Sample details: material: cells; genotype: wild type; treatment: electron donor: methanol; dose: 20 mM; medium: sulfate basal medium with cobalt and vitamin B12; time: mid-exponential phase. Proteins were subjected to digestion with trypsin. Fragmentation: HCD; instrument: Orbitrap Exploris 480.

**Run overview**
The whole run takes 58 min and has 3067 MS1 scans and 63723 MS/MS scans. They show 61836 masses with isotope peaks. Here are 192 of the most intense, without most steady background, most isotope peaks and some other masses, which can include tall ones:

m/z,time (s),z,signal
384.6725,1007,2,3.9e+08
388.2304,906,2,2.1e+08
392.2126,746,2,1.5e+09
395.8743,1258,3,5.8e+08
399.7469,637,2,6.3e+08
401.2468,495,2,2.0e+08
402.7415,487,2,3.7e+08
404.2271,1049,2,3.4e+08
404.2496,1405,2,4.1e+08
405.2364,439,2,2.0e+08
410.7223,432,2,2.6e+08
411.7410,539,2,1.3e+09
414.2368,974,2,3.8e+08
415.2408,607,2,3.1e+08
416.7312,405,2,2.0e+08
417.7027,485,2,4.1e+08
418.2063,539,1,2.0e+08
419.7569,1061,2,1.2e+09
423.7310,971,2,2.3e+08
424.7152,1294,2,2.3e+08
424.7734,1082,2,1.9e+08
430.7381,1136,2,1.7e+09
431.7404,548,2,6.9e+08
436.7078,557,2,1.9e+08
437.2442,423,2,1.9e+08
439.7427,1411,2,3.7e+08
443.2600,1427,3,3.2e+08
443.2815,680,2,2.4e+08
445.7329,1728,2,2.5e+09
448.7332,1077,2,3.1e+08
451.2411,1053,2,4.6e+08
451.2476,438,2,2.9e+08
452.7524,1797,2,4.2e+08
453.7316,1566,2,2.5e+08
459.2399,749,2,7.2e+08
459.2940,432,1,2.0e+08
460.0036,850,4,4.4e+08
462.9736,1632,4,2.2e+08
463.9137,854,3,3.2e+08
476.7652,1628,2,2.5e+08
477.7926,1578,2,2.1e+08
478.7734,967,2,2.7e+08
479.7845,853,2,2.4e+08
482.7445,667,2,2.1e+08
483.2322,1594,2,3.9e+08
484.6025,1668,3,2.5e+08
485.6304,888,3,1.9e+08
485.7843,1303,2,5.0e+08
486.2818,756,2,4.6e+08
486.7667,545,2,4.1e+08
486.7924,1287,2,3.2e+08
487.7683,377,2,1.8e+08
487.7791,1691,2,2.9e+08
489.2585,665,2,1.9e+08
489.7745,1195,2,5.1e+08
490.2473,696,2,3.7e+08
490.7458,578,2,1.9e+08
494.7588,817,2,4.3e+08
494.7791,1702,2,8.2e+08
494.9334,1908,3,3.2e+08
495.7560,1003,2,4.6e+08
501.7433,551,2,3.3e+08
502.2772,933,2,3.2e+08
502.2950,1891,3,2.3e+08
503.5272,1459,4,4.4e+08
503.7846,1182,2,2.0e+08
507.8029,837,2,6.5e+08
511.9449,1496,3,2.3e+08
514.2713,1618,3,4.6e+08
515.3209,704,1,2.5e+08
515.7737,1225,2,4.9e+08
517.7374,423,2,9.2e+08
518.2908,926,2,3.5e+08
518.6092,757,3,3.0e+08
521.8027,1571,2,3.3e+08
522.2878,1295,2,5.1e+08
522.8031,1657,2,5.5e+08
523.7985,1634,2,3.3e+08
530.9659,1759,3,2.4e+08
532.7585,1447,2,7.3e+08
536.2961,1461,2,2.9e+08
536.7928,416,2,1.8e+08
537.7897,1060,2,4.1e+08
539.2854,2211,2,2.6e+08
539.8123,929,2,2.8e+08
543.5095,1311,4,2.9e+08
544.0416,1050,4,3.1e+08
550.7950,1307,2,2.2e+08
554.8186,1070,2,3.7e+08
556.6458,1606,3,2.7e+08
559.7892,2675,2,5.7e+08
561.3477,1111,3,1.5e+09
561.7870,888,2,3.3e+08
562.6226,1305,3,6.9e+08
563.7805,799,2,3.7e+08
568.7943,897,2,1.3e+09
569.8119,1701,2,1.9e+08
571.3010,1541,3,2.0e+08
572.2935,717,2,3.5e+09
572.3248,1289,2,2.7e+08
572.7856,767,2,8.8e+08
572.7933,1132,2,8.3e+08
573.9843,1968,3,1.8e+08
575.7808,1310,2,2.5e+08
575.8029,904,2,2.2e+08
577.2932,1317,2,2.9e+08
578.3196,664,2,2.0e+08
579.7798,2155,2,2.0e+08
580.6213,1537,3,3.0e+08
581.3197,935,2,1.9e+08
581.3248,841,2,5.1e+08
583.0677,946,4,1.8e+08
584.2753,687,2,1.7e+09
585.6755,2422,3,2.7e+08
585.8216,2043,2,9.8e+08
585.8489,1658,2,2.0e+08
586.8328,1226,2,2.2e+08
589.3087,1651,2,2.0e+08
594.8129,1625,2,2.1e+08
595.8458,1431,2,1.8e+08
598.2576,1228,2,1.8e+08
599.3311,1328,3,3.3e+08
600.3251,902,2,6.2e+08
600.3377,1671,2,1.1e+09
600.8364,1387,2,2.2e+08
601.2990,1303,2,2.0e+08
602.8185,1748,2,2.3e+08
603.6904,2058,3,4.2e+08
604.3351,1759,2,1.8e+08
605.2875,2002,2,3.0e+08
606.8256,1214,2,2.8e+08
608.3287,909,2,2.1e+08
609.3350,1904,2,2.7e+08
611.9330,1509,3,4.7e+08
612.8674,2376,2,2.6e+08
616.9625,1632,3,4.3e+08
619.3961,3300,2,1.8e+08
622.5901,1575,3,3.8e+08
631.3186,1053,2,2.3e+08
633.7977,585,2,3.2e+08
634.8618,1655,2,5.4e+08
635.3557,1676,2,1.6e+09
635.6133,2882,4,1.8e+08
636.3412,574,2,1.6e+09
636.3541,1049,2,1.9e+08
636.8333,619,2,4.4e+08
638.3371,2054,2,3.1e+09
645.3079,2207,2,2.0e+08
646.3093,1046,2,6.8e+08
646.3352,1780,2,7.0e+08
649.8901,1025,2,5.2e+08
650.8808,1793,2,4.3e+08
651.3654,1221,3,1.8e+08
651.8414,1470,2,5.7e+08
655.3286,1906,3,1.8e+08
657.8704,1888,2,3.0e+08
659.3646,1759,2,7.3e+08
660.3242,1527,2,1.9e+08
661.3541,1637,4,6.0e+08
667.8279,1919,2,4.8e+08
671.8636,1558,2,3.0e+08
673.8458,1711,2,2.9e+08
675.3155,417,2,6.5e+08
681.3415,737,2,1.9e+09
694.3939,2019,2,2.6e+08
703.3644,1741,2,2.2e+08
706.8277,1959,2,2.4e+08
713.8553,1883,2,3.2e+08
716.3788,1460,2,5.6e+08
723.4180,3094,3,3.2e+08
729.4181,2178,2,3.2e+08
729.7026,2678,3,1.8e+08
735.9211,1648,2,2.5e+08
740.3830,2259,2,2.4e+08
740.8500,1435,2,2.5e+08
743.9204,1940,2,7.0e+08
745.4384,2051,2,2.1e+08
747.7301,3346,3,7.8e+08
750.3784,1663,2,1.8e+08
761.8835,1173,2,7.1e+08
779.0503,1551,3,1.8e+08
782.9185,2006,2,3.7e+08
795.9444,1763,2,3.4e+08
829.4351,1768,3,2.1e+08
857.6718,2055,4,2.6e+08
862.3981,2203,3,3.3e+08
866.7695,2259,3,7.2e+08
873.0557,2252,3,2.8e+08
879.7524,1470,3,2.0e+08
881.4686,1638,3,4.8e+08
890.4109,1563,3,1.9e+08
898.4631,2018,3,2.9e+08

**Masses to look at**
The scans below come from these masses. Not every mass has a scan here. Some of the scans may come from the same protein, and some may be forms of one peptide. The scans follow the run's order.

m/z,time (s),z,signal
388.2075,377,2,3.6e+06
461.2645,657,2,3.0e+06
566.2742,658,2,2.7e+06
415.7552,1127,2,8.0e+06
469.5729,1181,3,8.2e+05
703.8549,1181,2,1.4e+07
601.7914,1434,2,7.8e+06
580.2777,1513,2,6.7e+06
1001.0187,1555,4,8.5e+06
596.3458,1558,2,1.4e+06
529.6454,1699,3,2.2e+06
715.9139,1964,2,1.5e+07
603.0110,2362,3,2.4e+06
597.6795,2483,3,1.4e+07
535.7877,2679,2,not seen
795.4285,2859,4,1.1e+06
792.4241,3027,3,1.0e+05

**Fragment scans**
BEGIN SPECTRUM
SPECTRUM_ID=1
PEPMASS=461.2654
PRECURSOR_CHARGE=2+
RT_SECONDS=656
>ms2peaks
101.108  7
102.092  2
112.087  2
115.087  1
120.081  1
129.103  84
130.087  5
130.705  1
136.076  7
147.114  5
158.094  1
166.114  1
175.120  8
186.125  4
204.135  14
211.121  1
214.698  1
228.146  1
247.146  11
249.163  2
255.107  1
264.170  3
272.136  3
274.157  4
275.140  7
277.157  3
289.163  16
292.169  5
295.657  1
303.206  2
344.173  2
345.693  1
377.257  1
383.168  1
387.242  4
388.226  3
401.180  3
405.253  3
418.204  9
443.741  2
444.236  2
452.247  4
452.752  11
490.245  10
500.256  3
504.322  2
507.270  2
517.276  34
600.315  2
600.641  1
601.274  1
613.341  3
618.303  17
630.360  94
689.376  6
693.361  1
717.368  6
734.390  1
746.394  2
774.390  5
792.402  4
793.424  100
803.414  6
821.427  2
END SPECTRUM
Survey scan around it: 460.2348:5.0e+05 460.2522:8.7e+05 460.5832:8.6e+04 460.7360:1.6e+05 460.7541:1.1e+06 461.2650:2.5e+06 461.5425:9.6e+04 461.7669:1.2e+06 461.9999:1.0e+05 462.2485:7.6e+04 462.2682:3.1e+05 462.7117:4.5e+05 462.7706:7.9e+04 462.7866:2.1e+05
ID: KYLVENR
P(correct): 0.99
Source protein: protein-glutamate O-methyltransferase (C3Y92_05190, A0A4P6HNE5, Solidesulfovibrio carbinolicus)
What each peak is: 793.424 [y6] | 630.360 [y5] | 517.276 [y4] | 289.163 [y2] | 452.752 [p-NH3 2+] | 418.204 [y3] | 175.120 [y1] | 275.140 [b2-NH3] | 101.108 [a1] | 136.076 [immonium Y] | 292.169 [b2] | 387.242 [b3-H2O] | 274.157 [b2-H2O] | 401.180 [y3-NH3] | 405.253 [b3] | 388.226 [b3-NH3] | 264.170 [a2] | 277.157 [YL internal] | 272.136 [y2-NH3] | 249.163 [YL-CO internal] | 112.087 [immonium R-NH3] | 504.322 [b4] | 158.094 [y1-NH3] | 377.257 [a3]

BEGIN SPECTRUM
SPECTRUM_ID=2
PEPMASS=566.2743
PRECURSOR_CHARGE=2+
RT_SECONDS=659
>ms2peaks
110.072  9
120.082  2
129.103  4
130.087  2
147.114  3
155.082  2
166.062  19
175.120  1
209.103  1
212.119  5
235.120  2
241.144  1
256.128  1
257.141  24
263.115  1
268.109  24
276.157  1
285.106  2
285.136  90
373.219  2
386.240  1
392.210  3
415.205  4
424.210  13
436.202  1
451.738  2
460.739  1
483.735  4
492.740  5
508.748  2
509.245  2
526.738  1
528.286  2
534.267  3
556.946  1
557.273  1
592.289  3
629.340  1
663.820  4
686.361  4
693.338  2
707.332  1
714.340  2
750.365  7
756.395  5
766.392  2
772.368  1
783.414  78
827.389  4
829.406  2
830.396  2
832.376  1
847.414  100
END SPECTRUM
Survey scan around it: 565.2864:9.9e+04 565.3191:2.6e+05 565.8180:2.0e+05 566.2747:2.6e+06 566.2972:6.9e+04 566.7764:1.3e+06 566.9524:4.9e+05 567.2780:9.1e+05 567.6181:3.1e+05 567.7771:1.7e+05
ID: FHPGTGVGM(ox)GR
P(correct): 0.99
Source protein: Large ribosomal subunit protein bL27 (rpmA, A0A4P6HGY1, Solidesulfovibrio carbinolicus)
What each peak is: 847.414 [y9] | 285.136 [b2] | 783.414 [y9-CH4SO] | 257.141 [a2] | 424.210 [y9 2+] | 110.072 [immonium H] | 750.365 [y8] | 492.740 [y10 2+] | 483.735 [y10-H2O 2+] | 415.205 [y9-H2O 2+] | 686.361 [y8-CH4SO] | 392.210 [y9-CH4SO 2+] | 592.289 [y6] | 829.406 [y9-H2O] | 693.338 [y7] | 120.082 [immonium F] | 155.082 [PG internal] | 235.120 [HP internal] | 629.340 [y7-CH4SO] | 557.273 [p-H2O 2+] | 460.739 [y10-CH4SO 2+] | 436.202 [y4] | 256.128 [PGT internal] | 175.120 [y1]

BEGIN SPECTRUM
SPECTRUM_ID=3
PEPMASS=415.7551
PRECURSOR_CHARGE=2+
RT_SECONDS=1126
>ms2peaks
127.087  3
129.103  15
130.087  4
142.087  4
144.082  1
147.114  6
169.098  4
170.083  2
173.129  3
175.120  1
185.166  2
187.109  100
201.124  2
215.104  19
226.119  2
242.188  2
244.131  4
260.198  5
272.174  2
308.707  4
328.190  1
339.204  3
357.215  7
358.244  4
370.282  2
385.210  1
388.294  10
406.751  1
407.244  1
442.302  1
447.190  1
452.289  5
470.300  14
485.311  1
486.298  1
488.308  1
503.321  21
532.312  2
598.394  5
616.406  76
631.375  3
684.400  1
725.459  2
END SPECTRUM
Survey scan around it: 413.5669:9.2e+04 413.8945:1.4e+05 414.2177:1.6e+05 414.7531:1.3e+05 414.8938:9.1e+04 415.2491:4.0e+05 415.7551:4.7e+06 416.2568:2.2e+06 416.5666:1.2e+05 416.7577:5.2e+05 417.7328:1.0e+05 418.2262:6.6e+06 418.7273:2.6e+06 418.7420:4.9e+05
ID: DVLDKLK
P(correct): 0.99
Source protein: protein-glutamate O-methyltransferase (C3Y92_05190, A0A4P6HNE5, Solidesulfovibrio carbinolicus)
What each peak is: 187.109 [a2] | 616.406 [y5] | 503.321 [y4] | 215.104 [b2] | 129.103 [y1-H2O] | 470.300 [LDKL internal] | 388.294 [y3] | 357.215 [LDK internal] | 147.114 [y1] | 260.198 [y2] | 598.394 [y5-H2O] | 308.707 [y5 2+] | 358.244 [y6 2+] | 244.131 [DK internal] | 130.087 [y1-NH3] | 242.188 [y2-H2O] | 370.282 [y3-H2O] | 485.311 [y4-H2O] | 684.400 [b6] | 406.751 [p-H2O 2+] | 486.298 [y4-NH3] | 328.190 [b3] | 407.244 [p-NH3 2+]

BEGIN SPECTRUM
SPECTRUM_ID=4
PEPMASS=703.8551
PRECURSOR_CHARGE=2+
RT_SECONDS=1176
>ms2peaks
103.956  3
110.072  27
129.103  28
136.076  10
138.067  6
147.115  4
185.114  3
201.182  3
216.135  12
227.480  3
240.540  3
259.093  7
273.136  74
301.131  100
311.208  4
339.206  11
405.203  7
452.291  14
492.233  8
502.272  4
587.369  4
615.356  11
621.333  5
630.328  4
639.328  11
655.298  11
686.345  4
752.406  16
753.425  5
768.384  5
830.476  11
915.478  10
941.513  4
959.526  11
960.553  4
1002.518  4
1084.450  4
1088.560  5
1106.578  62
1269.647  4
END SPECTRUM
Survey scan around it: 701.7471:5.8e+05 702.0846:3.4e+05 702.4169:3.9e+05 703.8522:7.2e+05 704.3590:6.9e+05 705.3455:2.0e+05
ID: HYPGAIIYSKEE
P(correct): 0.99
Source protein: protein-glutamate O-methyltransferase (C3Y92_05190, A0A4P6HNE5, Solidesulfovibrio carbinolicus)
What each peak is: 301.131 [b2] | 273.136 [a2] | 1106.578 [y10] | 110.072 [immonium H] | 752.406 [b7] | 452.291 [PGAII internal] | 216.135 [SK internal] | 615.356 [PGAIIY internal] | 639.328 [b6] | 339.206 [PGAI internal] | 655.298 [y5] | 915.478 [b8] | 136.076 [immonium Y] | 492.233 [y4] | 405.203 [y3] | 259.093 [y2-H2O] | 768.384 [y6] | 1088.560 [y10-H2O] | 630.328 [b11 2+] | 1002.518 [b9] | 1269.647 [y11]

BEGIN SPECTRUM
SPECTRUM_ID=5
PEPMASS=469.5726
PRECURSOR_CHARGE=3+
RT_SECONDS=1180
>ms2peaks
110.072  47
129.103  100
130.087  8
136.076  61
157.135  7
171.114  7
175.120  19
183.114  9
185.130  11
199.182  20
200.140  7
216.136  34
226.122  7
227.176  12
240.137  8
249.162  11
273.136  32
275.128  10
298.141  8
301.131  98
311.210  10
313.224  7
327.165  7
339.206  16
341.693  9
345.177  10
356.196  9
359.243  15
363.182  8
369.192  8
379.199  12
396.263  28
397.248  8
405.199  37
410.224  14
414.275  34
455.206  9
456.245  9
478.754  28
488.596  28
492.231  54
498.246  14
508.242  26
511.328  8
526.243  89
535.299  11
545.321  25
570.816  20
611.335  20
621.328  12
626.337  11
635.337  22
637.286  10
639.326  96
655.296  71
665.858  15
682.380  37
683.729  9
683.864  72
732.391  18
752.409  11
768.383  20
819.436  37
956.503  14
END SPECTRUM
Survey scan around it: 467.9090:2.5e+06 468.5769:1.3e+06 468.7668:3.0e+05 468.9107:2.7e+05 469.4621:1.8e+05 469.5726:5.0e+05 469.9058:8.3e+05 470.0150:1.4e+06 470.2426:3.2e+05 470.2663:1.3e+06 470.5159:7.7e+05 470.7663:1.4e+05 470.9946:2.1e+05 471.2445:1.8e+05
Same neutral mass as scan 4, in a different charge state and at about the same time. Shared peaks include scan 4's b2, b6, b7, y3, y4, y5 and y6.
ID: HYPGAIIYSKEE
P(correct): 0.99
Source protein: protein-glutamate O-methyltransferase (C3Y92_05190, A0A4P6HNE5, Solidesulfovibrio carbinolicus)
What each peak is: 301.131 [b2] | 639.326 [b6] | 526.243 [b5] | 655.296 [y5] | 136.076 [immonium Y] | 492.231 [y4] | 110.072 [immonium H] | 405.199 [y3] | 216.136 [SK internal] | 273.136 [a2] | 508.242 [YSKE internal] | 199.182 [II-CO internal] | 611.335 [a6] | 768.383 [y6] | 339.206 [PGAI internal] | 498.246 [a5] | 379.199 [YSK internal] | 621.328 [b11-H2O 2+] | 227.176 [II internal] | 185.130 [AI internal] | 752.409 [b7] | 637.286 [y5-H2O] | 345.177 [SKE internal] | 455.206 [b4] | 327.165 [SKE-H2O internal] | 157.135 [AI-CO internal]
Likely co-fragmented peptide: KALTPPEALHHHWLAR (4+), giving 175.120 [y1] | 200.140 [b2] | 313.224 [b3] | 359.243 [y3] | 414.275 [b4] | 511.328 [b5] | 545.321 [y4] | 682.380 [y5] | 819.436 [y6] | 956.503 [y7]

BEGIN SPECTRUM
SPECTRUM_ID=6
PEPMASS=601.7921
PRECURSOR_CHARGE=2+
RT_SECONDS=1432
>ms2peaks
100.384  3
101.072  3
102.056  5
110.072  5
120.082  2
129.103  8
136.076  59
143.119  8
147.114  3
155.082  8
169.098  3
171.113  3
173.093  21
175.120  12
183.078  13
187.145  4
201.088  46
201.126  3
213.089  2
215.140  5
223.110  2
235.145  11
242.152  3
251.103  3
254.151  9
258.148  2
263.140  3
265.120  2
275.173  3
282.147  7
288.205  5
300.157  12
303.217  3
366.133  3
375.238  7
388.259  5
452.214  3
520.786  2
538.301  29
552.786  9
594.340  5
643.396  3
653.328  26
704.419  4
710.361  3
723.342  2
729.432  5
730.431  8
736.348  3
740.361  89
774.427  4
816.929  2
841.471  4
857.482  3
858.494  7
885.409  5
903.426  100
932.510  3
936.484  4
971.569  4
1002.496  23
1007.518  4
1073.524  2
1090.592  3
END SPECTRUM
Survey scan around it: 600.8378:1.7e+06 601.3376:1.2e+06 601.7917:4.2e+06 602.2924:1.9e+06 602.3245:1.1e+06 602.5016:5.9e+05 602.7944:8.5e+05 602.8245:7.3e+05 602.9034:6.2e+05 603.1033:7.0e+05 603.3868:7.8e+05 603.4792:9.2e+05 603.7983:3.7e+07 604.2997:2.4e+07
ID: EAVYSDYSLR
P(correct): 0.99
Source protein: protein-glutamate O-methyltransferase (C3Y92_05190, A0A4P6HNE5, Solidesulfovibrio carbinolicus)
What each peak is: 903.426 [y7] | 740.361 [y6] | 136.076 [immonium Y] | 201.088 [b2] | 538.301 [y4] | 653.328 [y5] | 1002.496 [y8] | 173.093 [a2] | 183.078 [b2-H2O] | 300.157 [b3] | 175.120 [y1] | 235.145 [VY-CO internal] | 143.119 [AV-CO internal] | 282.147 [b3-H2O] | 375.238 [y3] | 885.409 [y7-H2O] | 102.056 [a1] | 288.205 [y2] | 171.113 [AV internal] | 251.103 [YS internal] | 366.133 [YSD internal] | 452.214 [y7 2+] | 263.140 [VY internal] | 201.126 [SL internal] | 723.342 [y6-NH3] | 223.110 [YS-CO internal] | 1073.524 [y9]

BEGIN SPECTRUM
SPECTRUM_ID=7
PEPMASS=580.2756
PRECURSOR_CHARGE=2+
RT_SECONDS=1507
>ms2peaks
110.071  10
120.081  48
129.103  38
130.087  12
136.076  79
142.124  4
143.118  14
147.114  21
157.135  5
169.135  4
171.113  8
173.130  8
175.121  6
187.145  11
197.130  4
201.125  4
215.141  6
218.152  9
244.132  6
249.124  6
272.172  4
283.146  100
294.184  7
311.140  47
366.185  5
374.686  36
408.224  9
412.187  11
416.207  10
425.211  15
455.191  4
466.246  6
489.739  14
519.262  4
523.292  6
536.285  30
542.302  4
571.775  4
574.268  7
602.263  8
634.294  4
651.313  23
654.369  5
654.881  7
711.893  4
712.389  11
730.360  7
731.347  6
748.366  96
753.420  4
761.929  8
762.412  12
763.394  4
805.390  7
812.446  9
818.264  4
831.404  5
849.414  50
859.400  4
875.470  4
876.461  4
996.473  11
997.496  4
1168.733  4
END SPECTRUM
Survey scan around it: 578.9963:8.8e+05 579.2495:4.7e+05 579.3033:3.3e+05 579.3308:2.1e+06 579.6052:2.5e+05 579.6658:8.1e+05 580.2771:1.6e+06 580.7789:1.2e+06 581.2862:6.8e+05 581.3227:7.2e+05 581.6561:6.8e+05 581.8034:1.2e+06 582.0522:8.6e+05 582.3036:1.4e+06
ID: YFTPDGANFK
P(correct): 0.99
Source protein: protein-glutamate O-methyltransferase (C3Y92_05190, A0A4P6HNE5, Solidesulfovibrio carbinolicus)
What each peak is: 283.146 [a2] | 748.366 [y7] | 136.076 [immonium Y] | 849.414 [y8] | 120.081 [immonium F] | 311.140 [b2] | 129.103 [y1-H2O] | 374.686 [y7 2+] | 536.285 [y5] | 651.313 [y6] | 147.114 [y1] | 425.211 [y8 2+] | 489.739 [y9-H2O 2+] | 130.087 [y1-NH3] | 412.187 [b3] | 416.207 [y8-H2O 2+] | 408.224 [y3] | 602.263 [PDGANF internal] | 730.360 [y7-H2O] | 294.184 [y2] | 249.124 [FT internal] | 831.404 [y8-H2O] | 455.191 [PDGAN internal] | 519.262 [y5-NH3]

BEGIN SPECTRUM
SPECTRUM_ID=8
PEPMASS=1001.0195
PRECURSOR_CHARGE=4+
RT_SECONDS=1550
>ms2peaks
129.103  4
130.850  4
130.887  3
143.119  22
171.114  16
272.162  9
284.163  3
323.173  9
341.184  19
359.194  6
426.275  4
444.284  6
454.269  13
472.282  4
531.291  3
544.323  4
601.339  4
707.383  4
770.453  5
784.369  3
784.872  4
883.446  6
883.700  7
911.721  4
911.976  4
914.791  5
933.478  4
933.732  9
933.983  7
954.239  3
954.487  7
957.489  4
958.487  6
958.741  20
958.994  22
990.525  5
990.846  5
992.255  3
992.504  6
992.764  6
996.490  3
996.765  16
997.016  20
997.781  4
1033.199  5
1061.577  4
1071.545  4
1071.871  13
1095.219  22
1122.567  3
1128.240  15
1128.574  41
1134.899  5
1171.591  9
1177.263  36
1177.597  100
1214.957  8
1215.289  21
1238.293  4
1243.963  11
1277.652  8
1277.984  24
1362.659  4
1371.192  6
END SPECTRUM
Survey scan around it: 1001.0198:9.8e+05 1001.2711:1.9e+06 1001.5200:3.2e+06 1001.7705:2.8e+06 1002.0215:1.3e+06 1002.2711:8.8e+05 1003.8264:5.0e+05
ID: not identified

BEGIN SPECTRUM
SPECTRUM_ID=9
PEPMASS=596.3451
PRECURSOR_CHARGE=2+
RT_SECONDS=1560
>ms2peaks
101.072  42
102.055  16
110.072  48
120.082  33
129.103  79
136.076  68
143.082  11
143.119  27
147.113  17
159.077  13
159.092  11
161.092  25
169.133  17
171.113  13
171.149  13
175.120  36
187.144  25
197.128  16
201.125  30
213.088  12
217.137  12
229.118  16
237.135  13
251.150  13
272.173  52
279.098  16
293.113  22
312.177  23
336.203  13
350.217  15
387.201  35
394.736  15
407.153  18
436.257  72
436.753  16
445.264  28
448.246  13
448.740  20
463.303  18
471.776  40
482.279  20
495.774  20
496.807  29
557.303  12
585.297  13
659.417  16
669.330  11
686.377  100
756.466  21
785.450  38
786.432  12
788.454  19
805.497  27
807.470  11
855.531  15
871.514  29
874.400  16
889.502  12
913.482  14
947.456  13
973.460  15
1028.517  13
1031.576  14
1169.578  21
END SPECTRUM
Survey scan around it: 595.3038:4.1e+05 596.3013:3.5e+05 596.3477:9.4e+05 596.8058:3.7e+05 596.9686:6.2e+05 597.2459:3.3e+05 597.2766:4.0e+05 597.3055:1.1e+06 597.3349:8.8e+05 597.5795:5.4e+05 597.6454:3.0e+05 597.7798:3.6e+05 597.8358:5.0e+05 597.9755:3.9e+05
ID: IHVLPVETAAAA
P(correct): 0.99
Source protein: Large ribosomal subunit protein bL27 (rpmA, A0A4P6HGY1, Solidesulfovibrio carbinolicus)
What each peak is: 436.257 [b8-H2O 2+] | 110.072 [immonium H] | 471.776 [b9-H2O 2+] | 871.514 [b8-H2O] | 445.264 [b8 2+] | 161.092 [y2] | 788.454 [b7] | 463.303 [b4] | 102.055 [immonium E] | 659.417 [b6] | 350.217 [b3] | 394.736 [b7 2+] | 1031.576 [b10] | 251.150 [b2] | 889.502 [b8] | 143.082 [y2-H2O]

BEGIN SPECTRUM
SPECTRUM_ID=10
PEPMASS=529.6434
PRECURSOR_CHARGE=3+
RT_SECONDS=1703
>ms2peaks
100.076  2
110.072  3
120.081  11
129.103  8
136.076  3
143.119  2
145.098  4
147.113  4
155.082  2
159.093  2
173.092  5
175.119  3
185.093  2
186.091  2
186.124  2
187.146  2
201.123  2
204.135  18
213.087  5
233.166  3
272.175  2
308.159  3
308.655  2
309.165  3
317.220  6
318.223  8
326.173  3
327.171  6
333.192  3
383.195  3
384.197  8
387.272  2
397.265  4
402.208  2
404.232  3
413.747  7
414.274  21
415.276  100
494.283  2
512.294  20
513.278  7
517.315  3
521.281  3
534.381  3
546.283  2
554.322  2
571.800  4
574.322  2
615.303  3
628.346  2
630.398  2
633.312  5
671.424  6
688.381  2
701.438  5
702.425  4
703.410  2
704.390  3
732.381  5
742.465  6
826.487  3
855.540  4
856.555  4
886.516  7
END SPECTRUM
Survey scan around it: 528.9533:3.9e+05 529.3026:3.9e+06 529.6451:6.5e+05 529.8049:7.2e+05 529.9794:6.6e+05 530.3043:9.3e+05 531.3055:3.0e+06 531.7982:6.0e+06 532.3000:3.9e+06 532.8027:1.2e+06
ID: RFGGQSVLAGNILVR
P(correct): 0.90
Source protein: Large ribosomal subunit protein bL27 (rpmA, A0A4P6HGY1, Solidesulfovibrio carbinolicus)
What each peak is: 120.081 [immonium F] | 742.465 [y7] | 671.424 [y6] | 732.381 [b7] | 633.312 [b6] | 855.540 [y8] | 175.119 [y1] | 615.303 [b6-H2O] | 704.390 [a7] | 308.159 [b6-H2O 2+] | 387.272 [y3] | 546.283 [b5]

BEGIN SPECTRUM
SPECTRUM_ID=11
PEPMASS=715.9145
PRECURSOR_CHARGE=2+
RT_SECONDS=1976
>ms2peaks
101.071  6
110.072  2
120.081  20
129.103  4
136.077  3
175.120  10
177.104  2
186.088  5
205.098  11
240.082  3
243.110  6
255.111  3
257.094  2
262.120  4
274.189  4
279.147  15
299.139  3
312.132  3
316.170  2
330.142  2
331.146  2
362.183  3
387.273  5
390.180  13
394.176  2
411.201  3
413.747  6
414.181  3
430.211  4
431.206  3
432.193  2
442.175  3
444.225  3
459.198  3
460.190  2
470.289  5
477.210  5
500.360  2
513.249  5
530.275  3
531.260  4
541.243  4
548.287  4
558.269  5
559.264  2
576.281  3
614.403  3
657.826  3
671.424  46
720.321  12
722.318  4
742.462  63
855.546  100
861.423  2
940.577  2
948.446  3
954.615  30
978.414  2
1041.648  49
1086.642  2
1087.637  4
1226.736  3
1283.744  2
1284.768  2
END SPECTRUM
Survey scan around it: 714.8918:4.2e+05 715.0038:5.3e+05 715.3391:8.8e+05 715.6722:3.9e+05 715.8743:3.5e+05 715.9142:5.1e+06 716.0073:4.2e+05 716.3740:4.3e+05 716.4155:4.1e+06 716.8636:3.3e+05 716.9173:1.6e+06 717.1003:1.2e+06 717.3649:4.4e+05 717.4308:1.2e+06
Relative to scan 10, the neutral mass is about 156.09 Da lighter. Recurring here: that scan's y1, y3, y6, y7 and y8. Shifted by that mass: that scan's b5 to 390.180 (b4 here), b6 to 477.210 (b5 here), b7 to 576.281 (b6 here).
ID: FGGQSVLAGNILVR
P(correct): 0.99
Source protein: Large ribosomal subunit protein bL27 (rpmA, A0A4P6HGY1, Solidesulfovibrio carbinolicus)
What each peak is: 855.546 [y8] | 742.462 [y7] | 1041.648 [y10] | 671.424 [y6] | 954.615 [y9] | 120.081 [immonium F] | 390.180 [b4] | 205.098 [b2] | 175.120 [y1] | 101.071 [immonium Q] | 243.110 [GGQ internal] | 387.273 [y3] | 558.269 [b6-H2O] | 477.210 [b5] | 186.088 [GQ internal] | 274.189 [y2] | 548.287 [a6] | 262.120 [b3] | 459.198 [b5-H2O] | 614.403 [y5] | 576.281 [b6] | 1226.736 [y12] | 362.183 [a4] | 177.104 [a2] | 500.360 [y4] | 1283.744 [y13] | 330.142 [GGQS internal] | 460.190 [b5-NH3]

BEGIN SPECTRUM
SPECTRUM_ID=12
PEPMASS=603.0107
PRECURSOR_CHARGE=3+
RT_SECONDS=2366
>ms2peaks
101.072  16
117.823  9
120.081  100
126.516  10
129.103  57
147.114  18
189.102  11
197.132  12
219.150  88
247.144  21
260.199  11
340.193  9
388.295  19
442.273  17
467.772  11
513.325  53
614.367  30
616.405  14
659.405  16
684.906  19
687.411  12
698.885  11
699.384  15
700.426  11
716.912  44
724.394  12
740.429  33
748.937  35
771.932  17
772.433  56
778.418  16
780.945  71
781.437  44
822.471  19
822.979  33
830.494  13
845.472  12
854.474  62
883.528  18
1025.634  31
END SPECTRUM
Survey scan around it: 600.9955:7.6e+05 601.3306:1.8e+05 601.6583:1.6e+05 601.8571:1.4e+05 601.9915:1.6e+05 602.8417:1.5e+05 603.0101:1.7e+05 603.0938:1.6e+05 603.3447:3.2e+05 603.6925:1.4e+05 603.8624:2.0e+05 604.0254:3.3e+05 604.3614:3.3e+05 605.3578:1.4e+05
Compared with scan 3, this peptide measures about 976.51 Da heavier. The peaks in common include that scan's y1, y2, y3 and y5.
ID: VFQDM(ox)VLKDVLDKLK
P(correct): 0.99
Source protein: protein-glutamate O-methyltransferase (C3Y92_05190, A0A4P6HNE5, Solidesulfovibrio carbinolicus)
What each peak is: 120.081 [immonium F] | 219.150 [a2] | 780.945 [y13 2+] | 854.474 [y14 2+] | 129.103 [y1-H2O] | 772.433 [y13-NH3 2+] | 716.912 [y12 2+] | 247.144 [b2] | 388.295 [y3] | 147.114 [y1] | 771.932 [y13-H2O 2+] | 659.405 [y11 2+] | 101.072 [immonium Q] | 616.405 [y5] | 830.494 [y7] | 845.472 [y14-H2O 2+] | 260.199 [y2]

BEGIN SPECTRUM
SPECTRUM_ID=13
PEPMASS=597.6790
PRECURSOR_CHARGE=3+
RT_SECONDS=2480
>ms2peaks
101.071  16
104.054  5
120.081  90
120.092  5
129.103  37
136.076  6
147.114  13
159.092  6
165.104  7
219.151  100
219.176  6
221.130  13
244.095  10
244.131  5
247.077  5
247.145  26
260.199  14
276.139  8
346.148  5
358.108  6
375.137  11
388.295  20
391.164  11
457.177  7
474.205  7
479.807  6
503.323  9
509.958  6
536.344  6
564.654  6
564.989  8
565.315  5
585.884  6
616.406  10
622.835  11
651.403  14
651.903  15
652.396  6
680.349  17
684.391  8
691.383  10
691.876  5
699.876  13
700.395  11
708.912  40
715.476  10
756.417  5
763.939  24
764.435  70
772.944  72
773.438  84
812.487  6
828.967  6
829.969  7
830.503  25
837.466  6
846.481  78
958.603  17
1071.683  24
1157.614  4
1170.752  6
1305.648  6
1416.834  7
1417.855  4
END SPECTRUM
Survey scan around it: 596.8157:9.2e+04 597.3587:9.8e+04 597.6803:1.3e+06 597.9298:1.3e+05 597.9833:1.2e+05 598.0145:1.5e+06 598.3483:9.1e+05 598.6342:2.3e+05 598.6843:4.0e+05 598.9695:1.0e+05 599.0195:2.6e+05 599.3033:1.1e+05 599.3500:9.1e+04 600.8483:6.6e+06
Against scan 12, the neutral mass is about 16.00 Da lighter. Recurring here: that scan's b2, y1, y2, y3, y5 and y7. Shifted by that mass, divided by the ion's charge: scan 12's y11 2+ to 651.403, y12 2+ to 708.912, y13 2+ to 772.944, y14 2+ to 846.481.
ID: VFQDMVLKDVLDKLK
P(correct): 0.99
Source protein: protein-glutamate O-methyltransferase (C3Y92_05190, A0A4P6HNE5, Solidesulfovibrio carbinolicus)
What each peak is: 219.151 [a2] | 120.081 [immonium F] | 773.438 [y13 2+ isotope] | 846.481 [y14 2+] | 772.944 [y13 2+] | 764.435 [y13-NH3 2+] | 708.912 [y12 2+] | 129.103 [y1-H2O] | 247.145 [b2] | 830.503 [y7] | 763.939 [y13-H2O 2+] | 1071.683 [y9] | 388.295 [y3] | 958.603 [y8] | 101.071 [immonium Q] | 651.903 [y11 2+ isotope] | 260.199 [y2] | 651.403 [y11 2+] | 147.114 [y1] | 700.395 [y12-NH3 2+] | 375.137 [QDM internal] | 391.164 [FQD internal] | 616.406 [y5] | 715.476 [y6] | 244.095 [QD internal] | 503.323 [y4] | 276.139 [FQ internal] | 564.989 [y14 3+ isotope] | 1416.834 [y12] | 474.205 [QDMV internal] | 564.654 [y14 3+] | 536.344 [y9 2+] | 812.487 [y7-H2O] | 479.807 [y8 2+] | 837.466 [y14-H2O 2+] | 585.884 [y10 2+] | 1170.752 [y10] | 346.148 [DMV internal] | 104.054 [immonium M] | 244.131 [KD internal] | 247.077 [DM internal] | 1157.614 [b10-H2O]

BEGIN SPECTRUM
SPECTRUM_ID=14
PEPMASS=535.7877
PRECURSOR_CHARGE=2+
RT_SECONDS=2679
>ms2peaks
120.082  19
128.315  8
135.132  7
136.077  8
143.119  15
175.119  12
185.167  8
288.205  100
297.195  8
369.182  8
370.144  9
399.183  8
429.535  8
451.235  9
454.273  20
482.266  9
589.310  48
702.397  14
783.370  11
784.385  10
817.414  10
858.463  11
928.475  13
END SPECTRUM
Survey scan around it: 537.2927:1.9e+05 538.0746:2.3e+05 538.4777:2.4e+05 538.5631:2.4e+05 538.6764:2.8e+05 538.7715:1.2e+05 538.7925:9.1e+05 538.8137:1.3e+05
ID: AELPAWDIR
P(correct): 0.90
Source protein: protein-glutamate O-methyltransferase (C3Y92_05190, A0A4P6HNE5, Solidesulfovibrio carbinolicus)
What each peak is: 288.205 [y2] | 589.310 [y4] | 175.119 [y1] | 783.370 [b7] | 482.266 [b5]

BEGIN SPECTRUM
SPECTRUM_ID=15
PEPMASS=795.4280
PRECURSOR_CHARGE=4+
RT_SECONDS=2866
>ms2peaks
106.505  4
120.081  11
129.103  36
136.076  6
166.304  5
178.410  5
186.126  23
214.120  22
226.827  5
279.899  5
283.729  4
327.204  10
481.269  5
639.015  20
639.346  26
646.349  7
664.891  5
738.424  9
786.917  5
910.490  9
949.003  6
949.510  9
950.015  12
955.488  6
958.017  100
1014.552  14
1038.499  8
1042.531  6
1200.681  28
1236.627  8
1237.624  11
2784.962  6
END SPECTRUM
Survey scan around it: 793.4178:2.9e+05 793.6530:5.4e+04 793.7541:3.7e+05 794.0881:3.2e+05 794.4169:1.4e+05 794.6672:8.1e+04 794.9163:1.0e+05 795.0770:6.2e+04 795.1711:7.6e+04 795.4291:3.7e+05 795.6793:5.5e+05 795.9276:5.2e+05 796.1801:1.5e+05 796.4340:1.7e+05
ID: NVITAFYDNLLPGGQLLIGHSESLHNISR
P(correct): 0.90
Source protein: protein-glutamate O-methyltransferase (C3Y92_05190, A0A4P6HNE5, Solidesulfovibrio carbinolicus)
What each peak is: 958.017 [y18 2+] | 639.346 [y18 3+ isotope] | 186.126 [a2] | 214.120 [b2] | 639.015 [y18 3+] | 1014.552 [y19 2+] | 950.015 [y18-NH3 2+ isotope] | 120.081 [immonium F] | 1237.624 [y11 isotope] | 327.204 [b3] | 949.510 [y18-NH3 2+] | 1236.627 [y11] | 1038.499 [b9] | 646.349 [b6] | 949.003 [y18-H2O 2+] | 1042.531 [y9] | 136.076 [immonium Y] | 955.488 [y8] | 481.269 [b5-H2O]

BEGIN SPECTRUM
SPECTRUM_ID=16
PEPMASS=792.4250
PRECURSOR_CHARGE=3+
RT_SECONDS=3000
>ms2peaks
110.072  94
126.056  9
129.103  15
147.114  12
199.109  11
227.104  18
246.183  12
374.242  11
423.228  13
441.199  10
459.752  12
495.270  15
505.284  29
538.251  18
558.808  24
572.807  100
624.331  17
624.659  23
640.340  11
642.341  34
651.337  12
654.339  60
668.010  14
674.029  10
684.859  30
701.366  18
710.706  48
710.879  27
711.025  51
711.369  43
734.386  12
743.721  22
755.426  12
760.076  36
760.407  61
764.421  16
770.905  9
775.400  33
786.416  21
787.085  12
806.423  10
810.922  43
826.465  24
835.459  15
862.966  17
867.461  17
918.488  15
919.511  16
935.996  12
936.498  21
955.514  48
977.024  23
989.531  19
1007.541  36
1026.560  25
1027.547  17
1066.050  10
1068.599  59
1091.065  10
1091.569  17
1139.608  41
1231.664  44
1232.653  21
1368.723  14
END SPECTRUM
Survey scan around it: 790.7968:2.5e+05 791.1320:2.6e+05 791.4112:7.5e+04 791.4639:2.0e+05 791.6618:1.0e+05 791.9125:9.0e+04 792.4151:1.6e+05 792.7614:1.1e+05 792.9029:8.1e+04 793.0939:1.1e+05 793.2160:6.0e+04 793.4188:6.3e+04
ID: no confident match

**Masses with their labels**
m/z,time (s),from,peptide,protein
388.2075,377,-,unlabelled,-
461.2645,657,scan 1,KYLVENR,protein-glutamate O-methyltransferase (A0A4P6HNE5)
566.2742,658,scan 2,FHPGTGVGM(ox)GR,rpmA
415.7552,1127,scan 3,DVLDKLK,protein-glutamate O-methyltransferase (A0A4P6HNE5)
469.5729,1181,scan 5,HYPGAIIYSKEE,protein-glutamate O-methyltransferase (A0A4P6HNE5)
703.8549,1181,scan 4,HYPGAIIYSKEE,protein-glutamate O-methyltransferase (A0A4P6HNE5)
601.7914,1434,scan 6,EAVYSDYSLR,protein-glutamate O-methyltransferase (A0A4P6HNE5)
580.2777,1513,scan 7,YFTPDGANFK,protein-glutamate O-methyltransferase (A0A4P6HNE5)
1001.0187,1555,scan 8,unlabelled,-
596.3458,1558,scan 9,IHVLPVETAAAA,rpmA
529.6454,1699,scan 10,RFGGQSVLAGNILVR,rpmA
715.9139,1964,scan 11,FGGQSVLAGNILVR,rpmA
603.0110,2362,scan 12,VFQDM(ox)VLKDVLDKLK,protein-glutamate O-methyltransferase (A0A4P6HNE5)
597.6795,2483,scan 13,VFQDMVLKDVLDKLK,protein-glutamate O-methyltransferase (A0A4P6HNE5)
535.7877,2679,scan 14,AELPAWDIR,protein-glutamate O-methyltransferase (A0A4P6HNE5)
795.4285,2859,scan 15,NVITAFYDNLLPGGQLLIGHSESLHNISR,protein-glutamate O-methyltransferase (A0A4P6HNE5)
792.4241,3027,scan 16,unlabelled,-

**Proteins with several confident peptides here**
- Scans 1, 3, 4, 5, 6, 7, 12, 13, 14 and 15: 8 peptides of protein-glutamate O-methyltransferase (C3Y92_05190, A0A4P6HNE5, Solidesulfovibrio carbinolicus). These scans cover residues 42-48, 101-115, 148-156, 172-181, 191-200, 247-275 and 281-292 of its 292 residues.
- Scans 2, 9, 10 and 11: 4 peptides of Large ribosomal subunit protein bL27 (rpmA, A0A4P6HGY1, Solidesulfovibrio carbinolicus). These scans cover residues 25-39, 45-55 and 82-93 of its 93 residues.